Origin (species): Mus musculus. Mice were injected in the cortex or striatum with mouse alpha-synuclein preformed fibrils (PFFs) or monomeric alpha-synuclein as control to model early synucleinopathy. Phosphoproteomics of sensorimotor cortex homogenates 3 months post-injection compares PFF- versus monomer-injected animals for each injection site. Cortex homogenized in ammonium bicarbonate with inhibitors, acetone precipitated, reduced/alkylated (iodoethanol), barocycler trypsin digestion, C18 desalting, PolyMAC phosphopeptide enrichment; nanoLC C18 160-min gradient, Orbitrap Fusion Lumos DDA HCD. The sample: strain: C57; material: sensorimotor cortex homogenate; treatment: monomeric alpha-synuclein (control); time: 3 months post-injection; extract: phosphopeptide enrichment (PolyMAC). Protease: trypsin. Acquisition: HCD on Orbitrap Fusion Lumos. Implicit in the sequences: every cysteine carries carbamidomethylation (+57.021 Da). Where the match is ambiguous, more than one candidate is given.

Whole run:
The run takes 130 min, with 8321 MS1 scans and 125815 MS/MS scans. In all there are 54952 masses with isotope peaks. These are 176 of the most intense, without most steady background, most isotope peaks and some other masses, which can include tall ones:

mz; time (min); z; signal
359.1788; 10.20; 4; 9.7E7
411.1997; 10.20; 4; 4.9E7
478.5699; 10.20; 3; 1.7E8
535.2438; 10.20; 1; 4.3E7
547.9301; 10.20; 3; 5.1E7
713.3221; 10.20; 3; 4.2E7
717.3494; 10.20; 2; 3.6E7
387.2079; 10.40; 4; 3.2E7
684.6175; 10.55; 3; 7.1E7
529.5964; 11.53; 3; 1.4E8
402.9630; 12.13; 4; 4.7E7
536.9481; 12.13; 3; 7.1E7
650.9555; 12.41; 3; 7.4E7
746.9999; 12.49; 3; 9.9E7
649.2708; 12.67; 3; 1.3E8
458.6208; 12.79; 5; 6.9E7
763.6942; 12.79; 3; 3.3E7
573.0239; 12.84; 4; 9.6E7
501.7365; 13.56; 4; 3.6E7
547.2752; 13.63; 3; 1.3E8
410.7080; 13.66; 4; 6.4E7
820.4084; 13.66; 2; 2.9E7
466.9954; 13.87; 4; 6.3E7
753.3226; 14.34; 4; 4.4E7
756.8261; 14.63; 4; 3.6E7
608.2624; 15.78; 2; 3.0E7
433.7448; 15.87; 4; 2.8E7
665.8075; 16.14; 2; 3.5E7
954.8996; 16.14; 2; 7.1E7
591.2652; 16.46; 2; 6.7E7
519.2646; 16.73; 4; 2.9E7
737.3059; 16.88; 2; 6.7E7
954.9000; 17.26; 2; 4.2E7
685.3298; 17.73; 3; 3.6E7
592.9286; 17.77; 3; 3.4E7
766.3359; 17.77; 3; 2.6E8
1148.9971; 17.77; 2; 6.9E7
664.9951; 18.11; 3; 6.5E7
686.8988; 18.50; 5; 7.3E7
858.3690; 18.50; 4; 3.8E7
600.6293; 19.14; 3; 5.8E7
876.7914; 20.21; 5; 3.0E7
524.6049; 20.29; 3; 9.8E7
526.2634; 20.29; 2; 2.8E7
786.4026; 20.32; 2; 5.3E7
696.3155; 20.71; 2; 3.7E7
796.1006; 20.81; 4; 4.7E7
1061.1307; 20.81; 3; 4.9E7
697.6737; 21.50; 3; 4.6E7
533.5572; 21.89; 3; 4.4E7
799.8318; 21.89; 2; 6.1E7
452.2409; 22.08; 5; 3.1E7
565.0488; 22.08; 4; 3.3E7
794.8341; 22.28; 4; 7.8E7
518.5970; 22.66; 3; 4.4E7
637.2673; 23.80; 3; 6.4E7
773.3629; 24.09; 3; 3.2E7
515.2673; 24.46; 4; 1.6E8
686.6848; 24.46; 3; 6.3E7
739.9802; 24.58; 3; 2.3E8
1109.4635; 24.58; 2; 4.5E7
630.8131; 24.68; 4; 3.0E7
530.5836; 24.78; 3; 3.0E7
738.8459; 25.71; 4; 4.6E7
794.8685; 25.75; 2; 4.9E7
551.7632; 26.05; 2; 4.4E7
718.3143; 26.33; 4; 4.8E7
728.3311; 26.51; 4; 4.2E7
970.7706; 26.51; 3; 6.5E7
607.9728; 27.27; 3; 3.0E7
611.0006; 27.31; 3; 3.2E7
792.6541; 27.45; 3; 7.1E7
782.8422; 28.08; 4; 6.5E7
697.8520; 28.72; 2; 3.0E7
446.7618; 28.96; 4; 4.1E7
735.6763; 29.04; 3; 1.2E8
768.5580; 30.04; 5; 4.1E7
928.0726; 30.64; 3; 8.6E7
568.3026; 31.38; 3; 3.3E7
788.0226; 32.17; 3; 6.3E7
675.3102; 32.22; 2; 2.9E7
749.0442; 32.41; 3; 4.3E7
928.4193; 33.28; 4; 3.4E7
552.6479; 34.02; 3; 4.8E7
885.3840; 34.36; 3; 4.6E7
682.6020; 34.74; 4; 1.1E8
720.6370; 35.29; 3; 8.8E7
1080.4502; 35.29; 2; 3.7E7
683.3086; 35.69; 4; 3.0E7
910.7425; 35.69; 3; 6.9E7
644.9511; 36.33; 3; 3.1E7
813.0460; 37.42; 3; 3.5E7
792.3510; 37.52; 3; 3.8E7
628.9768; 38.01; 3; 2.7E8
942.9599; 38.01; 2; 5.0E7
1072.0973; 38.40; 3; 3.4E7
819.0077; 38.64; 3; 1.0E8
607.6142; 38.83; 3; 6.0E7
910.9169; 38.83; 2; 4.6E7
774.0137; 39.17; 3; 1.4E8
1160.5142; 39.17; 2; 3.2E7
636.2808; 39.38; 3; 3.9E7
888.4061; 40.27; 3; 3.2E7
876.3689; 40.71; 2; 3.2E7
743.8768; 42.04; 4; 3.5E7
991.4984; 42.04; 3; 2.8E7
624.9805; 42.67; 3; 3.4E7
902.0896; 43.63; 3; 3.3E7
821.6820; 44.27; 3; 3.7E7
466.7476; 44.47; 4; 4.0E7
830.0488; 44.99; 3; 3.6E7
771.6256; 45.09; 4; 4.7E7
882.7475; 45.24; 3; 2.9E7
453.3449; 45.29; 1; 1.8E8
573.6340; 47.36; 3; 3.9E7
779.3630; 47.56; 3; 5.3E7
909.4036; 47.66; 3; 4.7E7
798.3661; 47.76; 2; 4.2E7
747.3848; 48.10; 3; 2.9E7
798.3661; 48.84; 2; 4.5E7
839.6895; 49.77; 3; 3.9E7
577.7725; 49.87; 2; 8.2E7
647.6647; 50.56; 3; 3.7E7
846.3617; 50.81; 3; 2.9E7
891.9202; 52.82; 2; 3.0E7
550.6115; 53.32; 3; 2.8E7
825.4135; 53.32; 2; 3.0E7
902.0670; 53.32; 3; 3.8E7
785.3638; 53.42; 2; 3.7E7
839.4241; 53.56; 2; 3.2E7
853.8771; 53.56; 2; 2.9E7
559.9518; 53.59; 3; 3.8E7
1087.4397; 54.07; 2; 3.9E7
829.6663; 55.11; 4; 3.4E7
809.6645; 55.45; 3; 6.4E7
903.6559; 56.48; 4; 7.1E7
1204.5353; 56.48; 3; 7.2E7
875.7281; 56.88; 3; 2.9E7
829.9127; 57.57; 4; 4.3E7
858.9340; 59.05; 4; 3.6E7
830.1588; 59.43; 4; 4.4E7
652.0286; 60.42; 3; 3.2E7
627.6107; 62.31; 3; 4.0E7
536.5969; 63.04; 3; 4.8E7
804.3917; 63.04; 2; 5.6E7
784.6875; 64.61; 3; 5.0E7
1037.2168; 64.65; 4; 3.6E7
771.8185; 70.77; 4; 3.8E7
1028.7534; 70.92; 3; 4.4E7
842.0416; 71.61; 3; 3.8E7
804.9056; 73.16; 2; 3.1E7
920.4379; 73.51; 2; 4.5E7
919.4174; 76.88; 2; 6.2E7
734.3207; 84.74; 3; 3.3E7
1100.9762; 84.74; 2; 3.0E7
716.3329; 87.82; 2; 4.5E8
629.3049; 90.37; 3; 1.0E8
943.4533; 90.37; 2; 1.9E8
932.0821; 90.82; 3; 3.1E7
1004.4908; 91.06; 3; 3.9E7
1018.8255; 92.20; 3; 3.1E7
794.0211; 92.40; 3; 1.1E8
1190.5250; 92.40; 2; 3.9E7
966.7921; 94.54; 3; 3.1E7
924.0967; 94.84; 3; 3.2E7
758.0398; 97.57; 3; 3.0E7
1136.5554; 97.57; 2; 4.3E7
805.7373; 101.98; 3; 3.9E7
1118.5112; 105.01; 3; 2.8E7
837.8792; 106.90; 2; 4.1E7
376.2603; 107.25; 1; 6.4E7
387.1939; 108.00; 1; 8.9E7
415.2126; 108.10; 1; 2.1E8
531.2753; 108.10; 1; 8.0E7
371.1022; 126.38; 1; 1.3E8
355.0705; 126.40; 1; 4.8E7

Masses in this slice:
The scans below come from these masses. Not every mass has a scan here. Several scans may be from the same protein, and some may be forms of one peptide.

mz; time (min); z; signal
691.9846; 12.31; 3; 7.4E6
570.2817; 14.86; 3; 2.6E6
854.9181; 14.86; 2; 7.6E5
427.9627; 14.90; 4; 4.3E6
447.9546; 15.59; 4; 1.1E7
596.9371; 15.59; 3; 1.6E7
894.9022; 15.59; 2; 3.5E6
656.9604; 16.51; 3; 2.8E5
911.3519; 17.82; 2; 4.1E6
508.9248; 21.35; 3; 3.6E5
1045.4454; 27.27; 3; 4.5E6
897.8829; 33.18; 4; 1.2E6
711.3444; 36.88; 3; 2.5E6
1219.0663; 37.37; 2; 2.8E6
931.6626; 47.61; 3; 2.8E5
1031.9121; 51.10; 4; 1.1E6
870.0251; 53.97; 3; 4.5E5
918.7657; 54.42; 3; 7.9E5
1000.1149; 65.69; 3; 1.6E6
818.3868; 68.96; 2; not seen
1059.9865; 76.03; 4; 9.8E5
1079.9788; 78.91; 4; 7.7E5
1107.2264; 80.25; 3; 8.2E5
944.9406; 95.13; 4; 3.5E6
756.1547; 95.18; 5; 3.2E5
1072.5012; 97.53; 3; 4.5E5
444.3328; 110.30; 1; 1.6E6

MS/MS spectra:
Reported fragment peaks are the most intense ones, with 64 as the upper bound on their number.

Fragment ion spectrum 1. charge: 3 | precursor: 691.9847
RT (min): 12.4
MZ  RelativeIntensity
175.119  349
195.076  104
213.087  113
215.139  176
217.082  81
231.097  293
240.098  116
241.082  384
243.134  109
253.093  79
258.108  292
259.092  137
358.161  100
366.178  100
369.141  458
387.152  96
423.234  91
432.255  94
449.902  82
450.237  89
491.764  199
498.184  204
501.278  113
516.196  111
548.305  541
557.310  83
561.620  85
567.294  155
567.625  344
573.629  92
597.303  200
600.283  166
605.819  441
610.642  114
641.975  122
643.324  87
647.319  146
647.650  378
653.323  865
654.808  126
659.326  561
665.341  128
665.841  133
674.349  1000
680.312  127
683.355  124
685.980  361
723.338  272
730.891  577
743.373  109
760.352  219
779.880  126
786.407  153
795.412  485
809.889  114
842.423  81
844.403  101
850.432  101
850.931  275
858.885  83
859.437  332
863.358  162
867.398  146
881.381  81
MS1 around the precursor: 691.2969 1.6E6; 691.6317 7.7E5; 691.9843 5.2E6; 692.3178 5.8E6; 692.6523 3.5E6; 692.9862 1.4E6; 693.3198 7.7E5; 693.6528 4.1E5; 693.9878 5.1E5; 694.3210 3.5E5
Identified fragments: 175.119: y(1), 432.255: y(3), 597.303: y(9)++, 654.808: y(10)++, 723.338: y(11)++, 779.880: y(12)++, 844.403: y(13)++, 259.092: b(2), 387.152: b(3), 516.196: b(4), 501.278: y(4)-H3PO4, 423.234: y(7)-H3PO4++, 491.764: y(8)-H3PO4++, 548.305: y(9)-H3PO4++, 605.819: y(10)-H3PO4++, 674.349: y(11)-H3PO4++, 730.891: y(12)-H3PO4++, 795.412: y(13)-H3PO4++, 859.437: y(14)-H3PO4++, 241.082: b(2)-H2O, 369.141: b(3)-H2O, 498.184: b(4)-H2O, 863.358: b(7)-H2O, 231.097: a(2), 659.326: p-H3PO4+++, 685.980: p-H2O+++, 215.139: internal-EL-CO, 240.098: internal-EQ-H2O, 243.134: internal-EL, 253.093: internal-HD, 258.108: internal-EQ, 366.178: internal-LHD
Assignment: EEQELHDIHSTRS(ph)KER
Match probability: 50%
Close rivals: EEQELHDIHS(ph)TRSKER, 35%; EEQELHDIHST(ph)RSKER, 10%

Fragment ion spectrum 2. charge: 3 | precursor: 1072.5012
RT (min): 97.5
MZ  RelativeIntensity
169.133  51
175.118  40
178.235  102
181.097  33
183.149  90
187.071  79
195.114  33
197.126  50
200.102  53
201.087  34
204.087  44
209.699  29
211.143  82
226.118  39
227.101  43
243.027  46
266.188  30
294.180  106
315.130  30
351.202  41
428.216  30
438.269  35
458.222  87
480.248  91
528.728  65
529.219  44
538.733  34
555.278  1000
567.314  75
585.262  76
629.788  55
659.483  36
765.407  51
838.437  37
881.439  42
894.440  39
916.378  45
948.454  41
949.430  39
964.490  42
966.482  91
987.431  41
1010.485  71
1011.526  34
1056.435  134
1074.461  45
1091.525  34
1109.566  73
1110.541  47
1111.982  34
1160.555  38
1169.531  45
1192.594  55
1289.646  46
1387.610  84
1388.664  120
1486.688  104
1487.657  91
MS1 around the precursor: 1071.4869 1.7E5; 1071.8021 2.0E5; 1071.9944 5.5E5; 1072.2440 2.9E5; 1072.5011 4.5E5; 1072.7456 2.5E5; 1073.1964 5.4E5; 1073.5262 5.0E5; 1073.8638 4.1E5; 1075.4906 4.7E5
Identified fragments: 175.118: y(1), 181.097: y(3)++, 528.728: y(8)++, 1169.531: y(9), 200.102: b(3)
Assignment: GAAGALLVYDITSRETY(ph)NALTNWLT(ph)DAR
Match probability: 10%
Close rivals: GAAGALLVY(ph)DITSRETYNALTNWLT(ph)DAR, 10%; GAAGALLVYDITSRET(ph)YNALTNWLT(ph)DAR, 10%; GAAGALLVYDITS(ph)RETYNALTNWLT(ph)DAR, 10%

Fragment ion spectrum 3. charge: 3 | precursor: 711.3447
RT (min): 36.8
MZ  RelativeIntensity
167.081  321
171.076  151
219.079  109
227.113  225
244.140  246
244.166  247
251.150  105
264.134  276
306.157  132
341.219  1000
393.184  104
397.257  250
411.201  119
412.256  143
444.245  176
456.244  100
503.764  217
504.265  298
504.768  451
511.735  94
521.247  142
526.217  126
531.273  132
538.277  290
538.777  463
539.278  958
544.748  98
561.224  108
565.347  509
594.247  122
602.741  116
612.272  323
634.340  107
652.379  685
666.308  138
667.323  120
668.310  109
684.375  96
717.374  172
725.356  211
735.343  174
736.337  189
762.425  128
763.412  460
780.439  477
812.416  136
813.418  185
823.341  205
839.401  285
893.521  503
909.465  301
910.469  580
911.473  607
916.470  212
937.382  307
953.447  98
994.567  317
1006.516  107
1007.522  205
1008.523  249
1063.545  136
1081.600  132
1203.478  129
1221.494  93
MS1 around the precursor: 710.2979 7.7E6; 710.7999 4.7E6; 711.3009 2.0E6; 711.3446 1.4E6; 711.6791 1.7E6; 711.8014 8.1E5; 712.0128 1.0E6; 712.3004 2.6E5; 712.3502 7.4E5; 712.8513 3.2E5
Identified fragments: 397.257: y(3), 565.347: y(5), 652.379: y(6), 780.439: y(7), 893.521: y(8), 994.567: y(9), 1081.600: y(10), 244.140: b(2), 823.341: b(7), 937.382: b(8), 526.217: b(9)++, 762.425: y(7)-H2O, 763.412: y(7)-NH3, 227.113: b(2)-NH3, 411.201: b(4)-NH3, 612.272: b(6)-H3PO4, 725.356: b(7)-H3PO4, 839.401: b(8)-H3PO4, 953.447: b(9)-H3PO4, 561.224: b(10)-NH3++, 1221.494: b(11)-H2O, 306.157: internal-PAH
Assignment: SRPSS(ph)DLNNSTLQSPAHLK
Match probability: 60%
Close rivals: SRPS(ph)SDLNNSTLQSPAHLK, 35%

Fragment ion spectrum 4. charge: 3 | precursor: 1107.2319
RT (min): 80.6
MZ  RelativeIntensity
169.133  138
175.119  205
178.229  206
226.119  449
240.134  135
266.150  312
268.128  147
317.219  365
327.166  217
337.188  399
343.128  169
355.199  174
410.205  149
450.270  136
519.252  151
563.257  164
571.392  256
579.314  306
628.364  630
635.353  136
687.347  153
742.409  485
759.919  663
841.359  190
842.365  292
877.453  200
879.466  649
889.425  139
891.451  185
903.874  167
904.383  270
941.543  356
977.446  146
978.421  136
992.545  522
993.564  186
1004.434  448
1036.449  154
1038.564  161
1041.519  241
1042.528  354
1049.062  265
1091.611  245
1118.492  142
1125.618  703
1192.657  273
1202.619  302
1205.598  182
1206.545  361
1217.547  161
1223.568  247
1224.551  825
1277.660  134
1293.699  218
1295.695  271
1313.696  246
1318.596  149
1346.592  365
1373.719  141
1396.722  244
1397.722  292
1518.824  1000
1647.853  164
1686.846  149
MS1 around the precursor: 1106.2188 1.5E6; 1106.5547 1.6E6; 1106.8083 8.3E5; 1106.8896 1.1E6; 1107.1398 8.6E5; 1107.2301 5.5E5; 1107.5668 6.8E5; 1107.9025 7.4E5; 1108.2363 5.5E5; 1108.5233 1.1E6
Identified fragments: 317.219: y(3), 628.364: y(6), 742.409: y(7), 879.466: y(8), 992.545: y(9), 1091.611: y(10), 1192.657: y(11), 1293.699: y(12), 1518.824: y(14), 759.919: y(14)++, 1647.853: y(15), 1049.062: y(20)++, 1373.719: y(26)++, 1223.568: b(12), 343.128: b(4)-NH3, 1206.545: b(12)-NH3, 240.134: internal-PAA, 266.150: internal-PPA, 327.166: internal-PQT, 337.188: internal-PPAA, 355.199: internal-GSLP, 450.270: internal-PPAAL, 579.314: internal-PPAALE
Assignment: NSSAITS(ph)PKGSLPPAALEPQTTVIHNPVDGIK
Match probability: 55%
Close rivals: NSSAITSPKGS(ph)LPPAALEPQTTVIHNPVDGIK, 10%; NSS(ph)AITSPKGSLPPAALEPQTTVIHNPVDGIK, 10%; NSSAIT(ph)SPKGSLPPAALEPQTTVIHNPVDGIK, 10%

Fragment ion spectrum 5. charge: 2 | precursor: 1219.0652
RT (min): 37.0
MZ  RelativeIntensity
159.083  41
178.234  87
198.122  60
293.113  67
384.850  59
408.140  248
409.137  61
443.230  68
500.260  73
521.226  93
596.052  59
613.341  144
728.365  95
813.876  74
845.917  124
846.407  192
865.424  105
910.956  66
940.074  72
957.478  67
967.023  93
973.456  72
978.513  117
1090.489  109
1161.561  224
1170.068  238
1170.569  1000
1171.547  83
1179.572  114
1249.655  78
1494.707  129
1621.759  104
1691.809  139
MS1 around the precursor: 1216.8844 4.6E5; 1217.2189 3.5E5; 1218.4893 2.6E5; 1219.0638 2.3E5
Identified fragments: 500.260: y(4), 613.341: y(5), 728.365: y(6), 865.424: y(7), 978.513: y(8), 293.113: b(2), 408.140: b(3), 521.226: b(4), 845.917: y(14)-H3PO4++, 1170.068: p-H3PO4++
Assignment: YEDIKS(ph)KEEQELHDIHSTR
Match probability: 90%

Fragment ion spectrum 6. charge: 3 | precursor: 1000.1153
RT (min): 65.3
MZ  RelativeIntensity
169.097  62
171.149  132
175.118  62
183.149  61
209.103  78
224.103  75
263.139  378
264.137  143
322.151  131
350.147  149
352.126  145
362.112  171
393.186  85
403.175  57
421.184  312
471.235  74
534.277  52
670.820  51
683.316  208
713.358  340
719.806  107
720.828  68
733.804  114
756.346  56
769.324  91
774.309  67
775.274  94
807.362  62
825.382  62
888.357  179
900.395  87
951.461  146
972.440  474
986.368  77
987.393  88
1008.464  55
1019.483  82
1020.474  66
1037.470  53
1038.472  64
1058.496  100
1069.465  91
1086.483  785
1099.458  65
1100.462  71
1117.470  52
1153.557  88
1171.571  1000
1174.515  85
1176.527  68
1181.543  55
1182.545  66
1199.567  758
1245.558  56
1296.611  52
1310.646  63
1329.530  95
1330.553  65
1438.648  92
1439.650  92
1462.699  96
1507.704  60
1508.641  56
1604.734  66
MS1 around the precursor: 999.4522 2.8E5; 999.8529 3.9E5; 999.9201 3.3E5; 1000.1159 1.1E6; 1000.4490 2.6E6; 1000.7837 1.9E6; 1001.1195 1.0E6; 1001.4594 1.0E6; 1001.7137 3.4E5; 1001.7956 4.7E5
Identified fragments: 263.139: y(2), 471.235: y(4), 683.316: y(6), 713.358: b(7), 972.440: b(10), 1086.483: b(11), 1199.567: b(12), 1296.611: b(13), 1604.734: y(16)-H3PO4, 1069.465: b(11)-NH3, 1182.545: b(12)-NH3, 1462.699: b(15)-H3PO4, 171.149: a(2), 1171.571: a(12), 169.097: internal-AP, 209.103: internal-HA, 350.147: internal-PDH, 362.112: internal-PPS(ph), 421.184: internal-PDHA
Assignment: VVGGREN(deam)GSDNLPPS(ph)PGSGDQTLPDHAPF
Match probability: 90%

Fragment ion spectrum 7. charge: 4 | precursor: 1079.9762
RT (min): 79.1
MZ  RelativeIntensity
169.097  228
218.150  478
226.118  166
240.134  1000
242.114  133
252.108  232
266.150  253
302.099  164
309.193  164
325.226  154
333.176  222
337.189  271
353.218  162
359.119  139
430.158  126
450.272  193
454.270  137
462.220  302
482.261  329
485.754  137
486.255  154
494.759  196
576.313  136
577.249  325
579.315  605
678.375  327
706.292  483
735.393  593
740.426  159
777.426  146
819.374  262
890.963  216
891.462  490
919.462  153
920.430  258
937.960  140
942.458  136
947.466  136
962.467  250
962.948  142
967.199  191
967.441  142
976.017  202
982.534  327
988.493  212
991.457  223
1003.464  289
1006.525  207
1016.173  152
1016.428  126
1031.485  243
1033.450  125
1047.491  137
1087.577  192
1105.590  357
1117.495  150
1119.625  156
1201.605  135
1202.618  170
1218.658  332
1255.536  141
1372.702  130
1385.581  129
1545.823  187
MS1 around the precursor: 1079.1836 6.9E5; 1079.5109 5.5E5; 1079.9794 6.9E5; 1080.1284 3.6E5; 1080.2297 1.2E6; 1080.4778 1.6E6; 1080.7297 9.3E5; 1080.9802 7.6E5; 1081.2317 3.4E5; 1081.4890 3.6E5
Identified fragments: 218.150: y(2), 333.176: y(3), 462.220: y(4), 577.249: y(5), 706.292: y(6), 819.374: y(7), 920.430: y(8), 1003.464: y(9)-H3PO4, 1117.495: y(10)-H3PO4, 240.134: b(3)-H3PO4, 337.189: b(4)-H3PO4, 576.313: b(7)-H3PO4, 266.150: internal-PPA, 353.218: internal-PAAL, 450.272: internal-PPAAL, 482.261: internal-PAALE, 579.315: internal-PPAALE
Assignment: GS(ph)LPPAALEPQTTVIHNPVDGIKESS(ph)DSTNT(ph)TIEDEDAK
Match probability: 15%
Close rivals: GS(ph)LPPAALEPQTTVIHNPVDGIKES(ph)SDSTNT(ph)TIEDEDAK, 10%; GS(ph)LPPAALEPQTTVIHNPVDGIKESSDS(ph)TNT(ph)TIEDEDAK, 10%; GS(ph)LPPAALEPQTT(ph)VIHNPVDGIKESSDSTNT(ph)TIEDEDAK, 10%

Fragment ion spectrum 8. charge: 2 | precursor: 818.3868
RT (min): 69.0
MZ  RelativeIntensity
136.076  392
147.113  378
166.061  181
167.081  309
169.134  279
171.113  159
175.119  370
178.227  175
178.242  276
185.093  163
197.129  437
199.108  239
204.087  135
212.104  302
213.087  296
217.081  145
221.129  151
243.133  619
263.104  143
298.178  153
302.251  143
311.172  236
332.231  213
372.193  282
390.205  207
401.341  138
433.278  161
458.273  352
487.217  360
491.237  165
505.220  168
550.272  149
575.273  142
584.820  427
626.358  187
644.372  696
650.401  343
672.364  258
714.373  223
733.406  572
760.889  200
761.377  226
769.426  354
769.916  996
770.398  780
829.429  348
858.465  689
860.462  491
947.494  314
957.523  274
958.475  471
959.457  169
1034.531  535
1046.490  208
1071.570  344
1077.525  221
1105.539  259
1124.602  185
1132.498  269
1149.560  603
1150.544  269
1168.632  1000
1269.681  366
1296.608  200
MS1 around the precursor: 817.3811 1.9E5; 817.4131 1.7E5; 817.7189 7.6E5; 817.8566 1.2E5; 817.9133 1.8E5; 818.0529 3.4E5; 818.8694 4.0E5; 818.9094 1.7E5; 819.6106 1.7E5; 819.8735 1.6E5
Identified fragments: no assignments
Assignment: no peptide assigned

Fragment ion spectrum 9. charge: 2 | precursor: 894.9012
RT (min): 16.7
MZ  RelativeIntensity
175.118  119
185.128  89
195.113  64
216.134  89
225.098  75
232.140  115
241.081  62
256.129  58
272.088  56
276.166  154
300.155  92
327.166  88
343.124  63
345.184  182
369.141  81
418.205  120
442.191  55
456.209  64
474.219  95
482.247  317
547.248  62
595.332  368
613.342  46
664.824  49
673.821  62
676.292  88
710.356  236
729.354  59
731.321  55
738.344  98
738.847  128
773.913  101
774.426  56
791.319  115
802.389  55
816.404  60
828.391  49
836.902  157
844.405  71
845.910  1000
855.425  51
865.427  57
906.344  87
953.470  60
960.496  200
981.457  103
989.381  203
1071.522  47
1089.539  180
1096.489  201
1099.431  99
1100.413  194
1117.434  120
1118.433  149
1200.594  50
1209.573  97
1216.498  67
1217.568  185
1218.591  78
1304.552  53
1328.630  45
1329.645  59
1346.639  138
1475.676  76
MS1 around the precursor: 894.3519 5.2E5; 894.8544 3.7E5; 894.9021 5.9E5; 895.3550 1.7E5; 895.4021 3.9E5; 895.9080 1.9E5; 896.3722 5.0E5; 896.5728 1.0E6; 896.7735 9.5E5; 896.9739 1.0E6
Identified fragments: 175.118: y(1), 276.166: y(2), 216.134: b(2), 474.219: b(4), 731.321: b(6), 844.405: b(7), 981.457: b(8), 1096.489: b(9), 1209.573: b(10), 1346.639: b(11), 673.821: b(11)++, 345.184: y(3)-H3PO4, 482.247: y(4)-H3PO4, 595.332: y(5)-H3PO4, 710.356: y(6)-H3PO4, 960.496: y(8)-H3PO4, 1089.539: y(9)-H3PO4, 1475.676: y(12)-H3PO4, 738.344: y(12)-H3PO4++, 802.389: y(13)-H3PO4++, 327.166: b(3)-H2O, 456.209: b(4)-H2O, 1328.630: b(11)-H2O, 816.404: a(7), 953.470: a(8), 845.910: p-H3PO4++, 738.847: y(12)-H3PO4++ iso1
Assignment: SKEEQELHDIHS(ph)TR
Match probability: 95%

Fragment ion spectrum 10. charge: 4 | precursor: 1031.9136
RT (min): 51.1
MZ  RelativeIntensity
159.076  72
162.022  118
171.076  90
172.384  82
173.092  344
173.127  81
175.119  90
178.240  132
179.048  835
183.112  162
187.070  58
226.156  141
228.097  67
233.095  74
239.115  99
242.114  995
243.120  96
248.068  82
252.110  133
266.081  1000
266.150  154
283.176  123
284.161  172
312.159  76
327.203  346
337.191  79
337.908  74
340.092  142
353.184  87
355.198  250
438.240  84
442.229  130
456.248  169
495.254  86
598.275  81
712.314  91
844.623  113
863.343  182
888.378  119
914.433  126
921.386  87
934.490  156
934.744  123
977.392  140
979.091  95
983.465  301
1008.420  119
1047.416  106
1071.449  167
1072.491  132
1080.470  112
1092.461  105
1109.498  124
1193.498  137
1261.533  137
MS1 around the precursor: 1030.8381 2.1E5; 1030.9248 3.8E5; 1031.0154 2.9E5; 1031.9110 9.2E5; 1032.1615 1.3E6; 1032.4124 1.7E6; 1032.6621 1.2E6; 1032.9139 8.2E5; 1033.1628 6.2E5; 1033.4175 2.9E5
Identified fragments: 179.048: y(1), 266.081: y(2), 863.343: y(7), 977.392: y(8), 1261.533: y(11), 173.092: b(2), 340.092: b(3), 248.068: y(2)-H2O, 242.114: b(3)-H3PO4, 355.198: b(4)-H3PO4, 456.248: b(5)-H3PO4, 1080.470: b(21)-H3PO4++, 159.076: internal-SA, 233.095: internal-TM, 239.115: internal-HT, 252.110: internal-NH, 243.120: b(3)-H3PO4 iso1
Assignment: TAS(ph)LTSASS(ph)VDGSRPQPCAHSDSSEGMGQVNHTMEVSC
Match probability: 15%
Close rivals: TAS(ph)LTSAS(ph)SVDGSRPQPCAHSDSSEGMGQVNHTMEVSC, 15%; TAS(ph)LTSASSVDGS(ph)RPQPCAHSDSSEGMGQVNHTMEVSC, 15%; TAS(ph)LTSASSVDGSRPQPCAHS(ph)DSSEGMGQVNHTMEVSC, 10%

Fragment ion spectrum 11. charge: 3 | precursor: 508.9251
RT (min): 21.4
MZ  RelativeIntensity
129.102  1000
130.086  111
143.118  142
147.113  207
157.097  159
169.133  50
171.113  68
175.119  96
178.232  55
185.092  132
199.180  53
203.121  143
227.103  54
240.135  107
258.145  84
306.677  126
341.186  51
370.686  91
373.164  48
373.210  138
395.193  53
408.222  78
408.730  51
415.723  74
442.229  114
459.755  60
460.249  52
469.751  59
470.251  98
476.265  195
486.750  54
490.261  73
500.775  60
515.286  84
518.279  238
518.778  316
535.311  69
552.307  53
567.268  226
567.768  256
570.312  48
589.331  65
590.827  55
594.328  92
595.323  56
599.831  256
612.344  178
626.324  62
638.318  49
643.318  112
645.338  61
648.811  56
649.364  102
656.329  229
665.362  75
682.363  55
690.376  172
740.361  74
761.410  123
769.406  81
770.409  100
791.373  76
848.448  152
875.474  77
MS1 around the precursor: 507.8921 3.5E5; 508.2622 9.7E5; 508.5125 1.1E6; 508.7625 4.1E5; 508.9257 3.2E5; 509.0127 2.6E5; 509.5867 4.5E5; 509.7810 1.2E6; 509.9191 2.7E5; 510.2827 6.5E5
Identified fragments: no assignments
Assignment: none found
Part of the spectrum fits: GLSATVTGGQK, charge 2, m/z 509.78; its peaks: 147.113: y(1), 171.113: b(2), 258.145: b(3), 490.261: y(5), 589.331: y(6), 690.376: y(7), 761.410: y(8), 848.448: y(9)

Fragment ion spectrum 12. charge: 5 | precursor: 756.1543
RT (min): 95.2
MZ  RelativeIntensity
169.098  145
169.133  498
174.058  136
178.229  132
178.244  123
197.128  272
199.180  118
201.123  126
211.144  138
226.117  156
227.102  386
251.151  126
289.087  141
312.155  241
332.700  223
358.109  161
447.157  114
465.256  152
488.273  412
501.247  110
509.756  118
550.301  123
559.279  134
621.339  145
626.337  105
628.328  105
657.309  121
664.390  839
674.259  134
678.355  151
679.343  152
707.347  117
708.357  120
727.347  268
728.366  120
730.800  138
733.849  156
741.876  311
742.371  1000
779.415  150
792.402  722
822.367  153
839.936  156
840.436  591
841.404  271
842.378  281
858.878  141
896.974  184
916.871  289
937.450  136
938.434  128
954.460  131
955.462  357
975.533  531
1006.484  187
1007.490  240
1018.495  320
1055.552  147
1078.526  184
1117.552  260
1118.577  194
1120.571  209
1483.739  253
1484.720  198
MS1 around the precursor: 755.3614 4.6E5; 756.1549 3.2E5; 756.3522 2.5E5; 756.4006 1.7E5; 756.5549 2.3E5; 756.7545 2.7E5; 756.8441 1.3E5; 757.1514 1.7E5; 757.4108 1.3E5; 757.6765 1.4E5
Identified fragments: 664.390: y(6), 332.700: y(6)++, 779.415: y(7), 975.533: y(9), 488.273: y(9)++, 174.058: b(1), 289.087: b(2), 447.157: b(4), 550.301: y(5)-NH3, 358.109: b(3)-H2O
Assignment: (ac)-MDSASQDINLNS(ph)PNKGVLSDFMTDVPVDPGVVHR
Match probability: 35%
Close rivals: (ac)-MDSAS(ph)QDINLNSPNKGVLSDFMTDVPVDPGVVHR, 10%; (ac)-MDSASQDINLNSPNKGVLS(ph)DFMTDVPVDPGVVHR, 5%

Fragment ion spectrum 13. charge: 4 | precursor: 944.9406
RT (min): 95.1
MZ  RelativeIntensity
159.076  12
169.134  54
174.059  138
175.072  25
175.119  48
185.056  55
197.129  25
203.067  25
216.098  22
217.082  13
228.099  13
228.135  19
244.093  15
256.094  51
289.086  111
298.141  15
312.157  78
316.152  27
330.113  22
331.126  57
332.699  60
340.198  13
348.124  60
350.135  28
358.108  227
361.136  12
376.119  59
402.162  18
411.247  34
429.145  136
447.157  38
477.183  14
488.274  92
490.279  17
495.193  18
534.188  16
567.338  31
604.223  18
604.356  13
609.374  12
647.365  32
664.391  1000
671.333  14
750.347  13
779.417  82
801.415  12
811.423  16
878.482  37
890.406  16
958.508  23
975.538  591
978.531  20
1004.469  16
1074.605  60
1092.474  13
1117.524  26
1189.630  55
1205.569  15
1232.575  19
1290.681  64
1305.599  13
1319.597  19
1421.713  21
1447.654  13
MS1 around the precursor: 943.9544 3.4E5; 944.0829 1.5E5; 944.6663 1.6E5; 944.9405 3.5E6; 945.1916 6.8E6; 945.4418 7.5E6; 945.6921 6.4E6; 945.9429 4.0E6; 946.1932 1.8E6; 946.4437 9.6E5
Identified fragments: 175.119: y(1), 411.247: y(3), 567.338: y(5), 664.391: y(6), 332.699: y(6)++, 779.417: y(7), 878.482: y(8), 975.538: y(9), 488.274: y(9)++, 1074.605: y(10), 1189.630: y(11), 1290.681: y(12), 1421.713: y(13), 174.059: b(1), 289.086: b(2), 376.119: b(3), 447.157: b(4), 534.188: b(5), 647.365: y(6)-NH3, 958.508: y(9)-NH3, 358.108: b(3)-H2O, 429.145: b(4)-H2O, 348.124: a(3), 159.076: internal-SA, 169.134: internal-VP-CO, 175.072: internal-DS-CO, 185.056: internal-DS-H2O, 197.129: internal-VP, 203.067: internal-DS, 216.098: internal-SQ, 217.082: internal-TD, 228.135: internal-IN, 244.093: internal-QD, 298.141: internal-LSD-H2O, 312.157: internal-DVP, 316.152: internal-LSD, 331.126: internal-SQD, 340.198: internal-PNK, 350.135: internal-SDF, 361.136: internal-DSAS, 402.162: internal-ASQD, 490.279: internal-PGVVH, 495.193: internal-DFMT, 609.374: internal-PNKGVL
Assignment: (ac)-MDSASQDINLNS(ph)PNKGVLSDFMTDVPVDPGVVHR
Match probability: 65%
Close rivals: (ac)-MDSASQDINLNSPNKGVLS(ph)DFMTDVPVDPGVVHR, 20%

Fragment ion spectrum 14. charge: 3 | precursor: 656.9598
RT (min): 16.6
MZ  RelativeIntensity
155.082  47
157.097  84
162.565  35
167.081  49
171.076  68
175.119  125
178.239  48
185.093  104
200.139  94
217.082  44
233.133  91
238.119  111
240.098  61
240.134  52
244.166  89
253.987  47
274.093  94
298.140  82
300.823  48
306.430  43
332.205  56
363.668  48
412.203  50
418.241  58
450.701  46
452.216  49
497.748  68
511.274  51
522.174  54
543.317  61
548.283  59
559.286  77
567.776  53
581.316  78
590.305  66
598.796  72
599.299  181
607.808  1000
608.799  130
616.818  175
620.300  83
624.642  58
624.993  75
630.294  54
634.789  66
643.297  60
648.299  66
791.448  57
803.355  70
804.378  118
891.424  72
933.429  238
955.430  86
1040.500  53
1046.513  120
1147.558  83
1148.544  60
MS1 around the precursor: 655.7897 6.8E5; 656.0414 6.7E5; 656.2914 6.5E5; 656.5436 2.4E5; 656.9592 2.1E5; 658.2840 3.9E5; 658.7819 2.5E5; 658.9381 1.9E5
Identified fragments: 175.119: y(1), 804.378: y(7), 933.429: y(8), 1046.513: y(9), 1147.558: y(10), 217.082: b(2)
Assignment: ESSDSTNTTIEDEDAKAR
Match probability: 90%

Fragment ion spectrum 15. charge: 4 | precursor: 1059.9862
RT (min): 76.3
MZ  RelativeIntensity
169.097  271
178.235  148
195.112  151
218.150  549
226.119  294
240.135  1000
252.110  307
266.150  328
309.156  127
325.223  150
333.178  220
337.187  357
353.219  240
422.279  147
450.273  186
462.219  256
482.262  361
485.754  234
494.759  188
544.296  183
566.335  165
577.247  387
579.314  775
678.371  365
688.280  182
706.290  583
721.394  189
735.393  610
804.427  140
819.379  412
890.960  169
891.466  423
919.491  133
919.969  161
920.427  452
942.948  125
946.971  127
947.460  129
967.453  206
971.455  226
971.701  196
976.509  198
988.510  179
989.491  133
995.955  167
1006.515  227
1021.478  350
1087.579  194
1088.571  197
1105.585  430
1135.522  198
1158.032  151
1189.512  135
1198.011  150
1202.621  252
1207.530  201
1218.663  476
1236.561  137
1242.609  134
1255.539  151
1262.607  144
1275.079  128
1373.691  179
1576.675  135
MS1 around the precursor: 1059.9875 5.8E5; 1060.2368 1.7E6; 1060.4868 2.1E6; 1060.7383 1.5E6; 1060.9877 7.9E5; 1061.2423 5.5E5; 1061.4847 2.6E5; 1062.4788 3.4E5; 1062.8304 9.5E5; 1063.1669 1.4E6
Identified fragments: 218.150: y(2), 333.178: y(3), 462.219: y(4), 577.247: y(5), 706.290: y(6), 819.379: y(7), 920.427: y(8), 1021.478: y(9), 1135.522: y(10), 1236.561: y(11), 688.280: y(6)-H2O, 1207.530: y(22)-NH3++, 240.135: b(3)-H3PO4, 337.187: b(4)-H3PO4, 266.150: internal-PPA, 353.219: internal-PAAL, 450.273: internal-PPAAL, 482.262: internal-PAALE, 579.314: internal-PPAALE
Assignment: GS(ph)LPPAALEPQTTVIHNPVDGIKESS(ph)DSTNTTIEDEDAK
Match probability: 20%
Close rivals: GS(ph)LPPAALEPQTTVIHNPVDGIKES(ph)SDSTNTTIEDEDAK, 15%; GS(ph)LPPAALEPQTT(ph)VIHNPVDGIKESSDSTNTTIEDEDAK, 15%; GS(ph)LPPAALEPQT(ph)TVIHNPVDGIKESSDSTNTTIEDEDAK, 15%

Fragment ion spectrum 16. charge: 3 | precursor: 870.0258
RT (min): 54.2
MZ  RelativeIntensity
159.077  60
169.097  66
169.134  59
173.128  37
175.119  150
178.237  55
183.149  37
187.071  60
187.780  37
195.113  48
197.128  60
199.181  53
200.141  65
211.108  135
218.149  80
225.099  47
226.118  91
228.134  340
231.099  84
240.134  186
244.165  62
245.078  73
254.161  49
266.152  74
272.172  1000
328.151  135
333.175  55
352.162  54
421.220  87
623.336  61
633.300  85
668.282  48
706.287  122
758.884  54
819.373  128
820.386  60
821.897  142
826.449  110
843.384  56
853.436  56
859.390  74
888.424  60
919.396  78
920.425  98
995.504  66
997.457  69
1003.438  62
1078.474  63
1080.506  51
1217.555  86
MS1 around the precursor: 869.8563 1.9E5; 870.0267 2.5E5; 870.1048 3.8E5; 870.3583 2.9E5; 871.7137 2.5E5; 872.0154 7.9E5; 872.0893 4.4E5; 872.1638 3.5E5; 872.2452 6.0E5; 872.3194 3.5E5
Identified fragments: 218.149: y(2), 333.175: y(3), 706.287: y(6), 819.373: y(7), 920.425: y(8), 200.141: y(2)-H2O, 240.134: b(3)-H2O
Assignment: GSLPPAALESSDS(ph)TNT(ph)TIEDEDAK
Match probability: 10%
Close rivals: GSLPPAALESS(ph)DSTNT(ph)TIEDEDAK, 10%; GSLPPAALESS(ph)DS(ph)TNTTIEDEDAK, 10%; GSLPPAALESSDS(ph)T(ph)NTTIEDEDAK, 5%

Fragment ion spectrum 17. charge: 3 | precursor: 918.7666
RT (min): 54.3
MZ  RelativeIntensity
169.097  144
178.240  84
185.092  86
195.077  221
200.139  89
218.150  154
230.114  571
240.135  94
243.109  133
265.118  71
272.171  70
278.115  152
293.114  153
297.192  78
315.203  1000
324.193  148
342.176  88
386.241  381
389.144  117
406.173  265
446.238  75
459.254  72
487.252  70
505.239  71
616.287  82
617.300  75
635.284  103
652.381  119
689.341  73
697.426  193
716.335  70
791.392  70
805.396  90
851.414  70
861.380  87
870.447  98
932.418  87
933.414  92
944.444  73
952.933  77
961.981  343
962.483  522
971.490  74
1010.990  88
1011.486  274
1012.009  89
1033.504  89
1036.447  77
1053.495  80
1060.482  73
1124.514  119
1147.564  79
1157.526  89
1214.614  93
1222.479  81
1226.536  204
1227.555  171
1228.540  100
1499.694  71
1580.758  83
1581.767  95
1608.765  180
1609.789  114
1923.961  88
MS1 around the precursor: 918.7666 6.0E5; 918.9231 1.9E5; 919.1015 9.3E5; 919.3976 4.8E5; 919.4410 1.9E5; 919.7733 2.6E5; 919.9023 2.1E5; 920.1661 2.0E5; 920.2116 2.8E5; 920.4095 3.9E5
Identified fragments: 218.150: y(2), 315.203: y(3), 386.241: y(4), 697.426: y(7), 230.114: b(2), 635.284: b(5), 200.139: y(2)-H2O, 297.192: y(3)-H2O, 961.981: y(18)-H3PO4++, 716.335: b(6)-H2O, 240.135: internal-APA, 342.176: internal-NQV, 406.173: internal-QYN, 505.239: internal-YNQV, 962.483: y(18)-H3PO4++ iso1
Assignment: TQYNQVPSEDFERAPQS(ph)PTLAPAK
Match probability: 85%
Close rivals: TQYNQVPS(ph)EDFERAPQSPTLAPAK, 5%

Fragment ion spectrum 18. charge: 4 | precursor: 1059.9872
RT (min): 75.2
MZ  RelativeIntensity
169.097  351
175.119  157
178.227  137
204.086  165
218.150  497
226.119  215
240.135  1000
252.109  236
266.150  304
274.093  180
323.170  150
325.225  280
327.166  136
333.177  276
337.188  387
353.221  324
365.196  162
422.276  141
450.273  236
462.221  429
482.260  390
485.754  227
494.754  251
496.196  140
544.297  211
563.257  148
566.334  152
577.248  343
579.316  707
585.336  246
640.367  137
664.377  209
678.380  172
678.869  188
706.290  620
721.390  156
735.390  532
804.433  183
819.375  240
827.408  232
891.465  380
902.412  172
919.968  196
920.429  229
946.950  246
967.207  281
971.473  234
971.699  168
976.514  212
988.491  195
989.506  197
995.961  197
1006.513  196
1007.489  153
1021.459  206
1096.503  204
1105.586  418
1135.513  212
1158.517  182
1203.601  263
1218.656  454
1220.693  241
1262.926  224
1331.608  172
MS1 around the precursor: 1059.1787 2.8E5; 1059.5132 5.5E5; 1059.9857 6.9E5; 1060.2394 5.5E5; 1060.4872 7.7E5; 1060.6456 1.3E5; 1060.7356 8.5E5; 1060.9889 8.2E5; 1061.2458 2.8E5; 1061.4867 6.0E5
Identified fragments: 218.150: y(2), 333.177: y(3), 462.221: y(4), 577.248: y(5), 706.290: y(6), 819.375: y(7), 920.429: y(8), 1021.459: y(9), 1135.513: y(10), 902.412: y(8)-H2O, 240.135: b(3)-H3PO4, 337.188: b(4)-H3PO4, 266.150: internal-PPA, 327.166: internal-PQT, 353.221: internal-PAAL, 365.196: internal-IHN, 450.273: internal-PPAAL, 482.260: internal-PAALE, 579.316: internal-PPAALE, 640.367: internal-PQTTVI
Assignment: GS(ph)LPPAALEPQTTVIHNPVDGIKESS(ph)DSTNTTIEDEDAK
Match probability: 20%
Close rivals: GS(ph)LPPAALEPQTTVIHNPVDGIKES(ph)SDSTNTTIEDEDAK, 15%; GS(ph)LPPAALEPQTTVIHNPVDGIKESSDS(ph)TNTTIEDEDAK, 15%; GS(ph)LPPAALEPQTT(ph)VIHNPVDGIKESSDSTNTTIEDEDAK, 10%

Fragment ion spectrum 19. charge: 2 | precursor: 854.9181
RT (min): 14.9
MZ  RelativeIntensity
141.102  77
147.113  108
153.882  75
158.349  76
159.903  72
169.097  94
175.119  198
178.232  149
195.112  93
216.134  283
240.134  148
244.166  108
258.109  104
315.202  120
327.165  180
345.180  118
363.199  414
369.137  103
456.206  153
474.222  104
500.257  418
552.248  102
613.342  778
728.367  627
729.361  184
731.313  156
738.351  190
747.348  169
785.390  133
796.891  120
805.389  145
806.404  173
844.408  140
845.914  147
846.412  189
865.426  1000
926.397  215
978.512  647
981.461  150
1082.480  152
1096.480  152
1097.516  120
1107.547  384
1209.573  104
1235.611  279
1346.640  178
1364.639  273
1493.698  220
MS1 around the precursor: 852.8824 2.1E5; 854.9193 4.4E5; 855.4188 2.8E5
Relative to scan 9, the neutral mass is about 79.97 Da lighter. Shared peaks include scan 9's b(4), b(6), b(7), b(8), b(9), b(10), b(11) and y(1).
Identified fragments: 175.119: y(1), 363.199: y(3), 500.257: y(4), 613.342: y(5), 728.367: y(6), 865.426: y(7), 978.512: y(8), 1107.547: y(9), 1235.611: y(10), 1364.639: y(11), 1493.698: y(12), 747.348: y(12)++, 216.134: b(2), 345.180: b(3), 474.222: b(4), 731.313: b(6), 844.408: b(7), 981.461: b(8), 1096.480: b(9), 1209.573: b(10), 1346.640: b(11), 738.351: y(12)-H2O++, 327.165: b(3)-H2O, 456.206: b(4)-H2O, 845.914: p-H2O++, 846.412: p-NH3++, 258.109: internal-EQ
Assignment: SKEEQELHDIHSTR
Match probability: 99%

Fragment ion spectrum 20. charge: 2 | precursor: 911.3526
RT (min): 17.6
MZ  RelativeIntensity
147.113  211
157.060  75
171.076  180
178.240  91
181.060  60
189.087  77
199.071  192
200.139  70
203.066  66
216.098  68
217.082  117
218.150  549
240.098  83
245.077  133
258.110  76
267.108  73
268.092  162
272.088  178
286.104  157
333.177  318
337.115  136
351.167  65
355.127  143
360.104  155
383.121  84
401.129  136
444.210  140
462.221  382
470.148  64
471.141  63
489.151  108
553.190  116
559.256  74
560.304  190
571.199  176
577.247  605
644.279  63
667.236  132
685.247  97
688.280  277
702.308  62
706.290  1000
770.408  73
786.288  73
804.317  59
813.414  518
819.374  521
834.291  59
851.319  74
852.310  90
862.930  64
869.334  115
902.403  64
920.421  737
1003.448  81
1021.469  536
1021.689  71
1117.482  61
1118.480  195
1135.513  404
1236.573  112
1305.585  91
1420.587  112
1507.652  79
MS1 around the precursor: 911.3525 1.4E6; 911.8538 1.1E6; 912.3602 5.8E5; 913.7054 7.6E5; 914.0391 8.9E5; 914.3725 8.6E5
Identified fragments: 147.113: y(1), 218.150: y(2), 333.177: y(3), 462.221: y(4), 577.247: y(5), 706.290: y(6), 819.374: y(7), 920.421: y(8), 1021.469: y(9), 1135.513: y(10), 217.082: b(2), 200.139: y(2)-H2O, 444.210: y(4)-H2O, 688.280: y(6)-H2O, 902.403: y(8)-H2O, 1118.480: y(10)-NH3, 559.256: y(10)-H2O++, 1305.585: y(12)-H2O, 1507.652: y(14)-H3PO4, 199.071: b(2)-H2O, 286.104: b(3)-H3PO4, 401.129: b(4)-H3PO4, 189.087: a(2), 203.066: internal-DS, 216.098: internal-TN, 245.077: internal-ED, 360.104: internal-DED
Assignment: ESS(ph)DSTNTTIEDEDAK
Match probability: 70%
Close rivals: ESSDS(ph)TNTTIEDEDAK, 20%; ES(ph)SDSTNTTIEDEDAK, 5%

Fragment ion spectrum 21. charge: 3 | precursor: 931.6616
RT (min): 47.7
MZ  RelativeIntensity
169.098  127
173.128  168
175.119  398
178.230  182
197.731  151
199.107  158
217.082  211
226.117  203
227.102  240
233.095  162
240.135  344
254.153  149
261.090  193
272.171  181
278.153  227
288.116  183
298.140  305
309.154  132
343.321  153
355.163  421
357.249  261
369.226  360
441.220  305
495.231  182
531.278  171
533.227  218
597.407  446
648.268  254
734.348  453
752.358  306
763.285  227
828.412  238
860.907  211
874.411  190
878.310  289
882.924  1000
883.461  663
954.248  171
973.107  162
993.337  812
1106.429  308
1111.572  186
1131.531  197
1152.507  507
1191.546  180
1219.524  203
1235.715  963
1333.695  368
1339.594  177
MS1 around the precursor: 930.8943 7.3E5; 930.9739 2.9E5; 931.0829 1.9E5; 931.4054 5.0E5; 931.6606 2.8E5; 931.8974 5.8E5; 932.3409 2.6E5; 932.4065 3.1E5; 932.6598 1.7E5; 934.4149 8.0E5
Identified fragments: 175.119: y(1), 533.227: y(4), 648.268: y(5), 763.285: y(6), 878.310: y(7), 993.337: y(8), 1106.429: y(9), 1219.524: y(10), 261.090: b(2), 233.095: a(2), 288.116: internal-SAE
Assignment: MES(ph)EAGADDSAEEGDLLDDDDNEDR
Match probability: 60%
Close rivals: MESEAGADDS(ph)AEEGDLLDDDDNEDR, 30%

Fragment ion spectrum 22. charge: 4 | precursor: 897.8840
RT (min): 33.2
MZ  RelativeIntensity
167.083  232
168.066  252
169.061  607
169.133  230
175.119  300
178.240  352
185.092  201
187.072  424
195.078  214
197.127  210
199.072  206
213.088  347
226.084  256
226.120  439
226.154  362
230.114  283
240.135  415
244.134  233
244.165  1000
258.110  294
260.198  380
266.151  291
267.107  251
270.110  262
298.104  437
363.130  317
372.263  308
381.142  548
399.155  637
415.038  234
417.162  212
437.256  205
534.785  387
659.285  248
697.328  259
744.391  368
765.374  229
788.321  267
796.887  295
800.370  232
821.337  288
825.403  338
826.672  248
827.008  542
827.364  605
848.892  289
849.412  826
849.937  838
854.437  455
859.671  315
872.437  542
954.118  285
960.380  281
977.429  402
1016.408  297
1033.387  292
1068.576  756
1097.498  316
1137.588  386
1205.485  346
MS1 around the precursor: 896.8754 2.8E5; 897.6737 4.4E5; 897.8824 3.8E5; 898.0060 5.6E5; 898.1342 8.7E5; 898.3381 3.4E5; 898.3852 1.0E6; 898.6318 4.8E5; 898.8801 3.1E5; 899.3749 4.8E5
Identified fragments: 244.165: y(2), 372.263: y(3), 744.391: y(6), 872.437: y(7), 1068.576: y(9), 534.785: y(9)++, 187.072: b(2), 417.162: b(4), 226.154: y(2)-H2O, 854.437: y(7)-H2O, 1137.588: y(10)-H3PO4, 169.061: b(2)-H2O, 298.104: b(3)-H2O, 399.155: b(4)-H2O
Assignment: EGETQSGTFEHESQSDFQNSQS(ph)PVQEQDKPK
Match probability: 70%
Close rivals: EGETQSGTFEHES(ph)QSDFQNSQSPVQEQDKPK, 5%; EGETQSGTFEHESQS(ph)DFQNSQSPVQEQDKPK, 5%

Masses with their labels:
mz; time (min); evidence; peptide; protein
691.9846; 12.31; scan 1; EEQELHDIHSTRS(ph)KER (site uncertain); Gpm6a
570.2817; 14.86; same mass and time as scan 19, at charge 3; SKEEQELHDIHSTR; Gpm6a
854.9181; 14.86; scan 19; SKEEQELHDIHSTR; Gpm6a
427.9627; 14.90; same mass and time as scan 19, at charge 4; SKEEQELHDIHSTR; Gpm6a
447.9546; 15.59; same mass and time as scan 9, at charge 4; SKEEQELHDIHS(ph)TR; Gpm6a
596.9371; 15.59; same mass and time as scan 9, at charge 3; SKEEQELHDIHS(ph)TR; Gpm6a
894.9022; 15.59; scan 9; SKEEQELHDIHS(ph)TR; Gpm6a
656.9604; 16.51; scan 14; ESSDSTNTTIEDEDAKAR; Camk2b
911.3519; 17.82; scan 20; ESS(ph)DSTNTTIEDEDAK (site uncertain); Camk2b
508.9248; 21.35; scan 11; no label; -
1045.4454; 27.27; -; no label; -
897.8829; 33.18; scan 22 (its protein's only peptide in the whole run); EGETQSGTFEHESQSDFQNSQS(ph)PVQEQDKPK (uncertain); Rbm6, if the peptide is right (rests on one peptide)
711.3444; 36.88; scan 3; SRPSS(ph)DLNNSTLQSPAHLK (site uncertain); Mark1
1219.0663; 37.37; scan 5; YEDIKS(ph)KEEQELHDIHSTR; Gpm6a
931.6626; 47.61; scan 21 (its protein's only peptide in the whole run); MES(ph)EAGADDSAEEGDLLDDDDNEDR (site uncertain); Hnrnpc (rests on one peptide)
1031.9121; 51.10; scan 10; TAS(ph)LTSASS(ph)VDGSRPQPCAHSDSSEGMGQVNHTMEVSC (only a guess); Ndrg4, if the peptide is right
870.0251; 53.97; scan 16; GSLPPAALESSDS(ph)TNT(ph)TIEDEDAK (only a guess); a variant or close relative of Camk2b, if the peptide is right
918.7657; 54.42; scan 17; TQYNQVPSEDFERAPQS(ph)PTLAPAK (site uncertain); Cxadr
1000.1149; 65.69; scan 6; VVGGREN(deam)GSDNLPPS(ph)PGSGDQTLPDHAPF; Tpd52l2
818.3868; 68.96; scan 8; no label; -
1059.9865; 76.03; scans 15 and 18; GS(ph)LPPAALEPQTTVIHNPVDGIKESS(ph)DSTNTTIEDEDAK (only a guess); Camk2b, if the peptide is right
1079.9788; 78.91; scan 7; GS(ph)LPPAALEPQTTVIHNPVDGIKESS(ph)DSTNT(ph)TIEDEDAK (only a guess); Camk2b, if the peptide is right
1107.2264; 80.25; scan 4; NSSAITS(ph)PKGSLPPAALEPQTTVIHNPVDGIK (site uncertain); Camk2b
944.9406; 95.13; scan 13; (ac)-MDSASQDINLNS(ph)PNKGVLSDFMTDVPVDPGVVHR (site uncertain); Tpd52l2
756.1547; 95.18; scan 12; (ac)-MDSASQDINLNS(ph)PNKGVLSDFMTDVPVDPGVVHR (only a guess); Tpd52l2, if the peptide is right
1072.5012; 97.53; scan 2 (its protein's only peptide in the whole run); GAAGALLVYDITSRETY(ph)NALTNWLT(ph)DAR (only a guess); Rab4a, if the peptide is right (rests on one peptide)
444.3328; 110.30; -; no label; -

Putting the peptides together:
- Scans 1, 5, 9 and 19: 3 peptides of Neuronal membrane glycoprotein M6-a (Gpm6a, P35802). These scans cover residues 251-273 of its 278 residues.
- Scans 4, 14 and 20: 3 peptides of Calcium/calmodulin-dependent protein kinase type II subunit beta (Camk2b, P28652). These scans cover residues 361-410 of its 542 residues. Scans 7, 15, 16 and 18 may belong here too.
- Scans 6 and 13: 2 peptides of Tumor protein D54 (Tpd52l2, Q9CYZ2). These scans cover residues 1-34 and 192-220 of its 220 residues. Scan 12 may belong here too.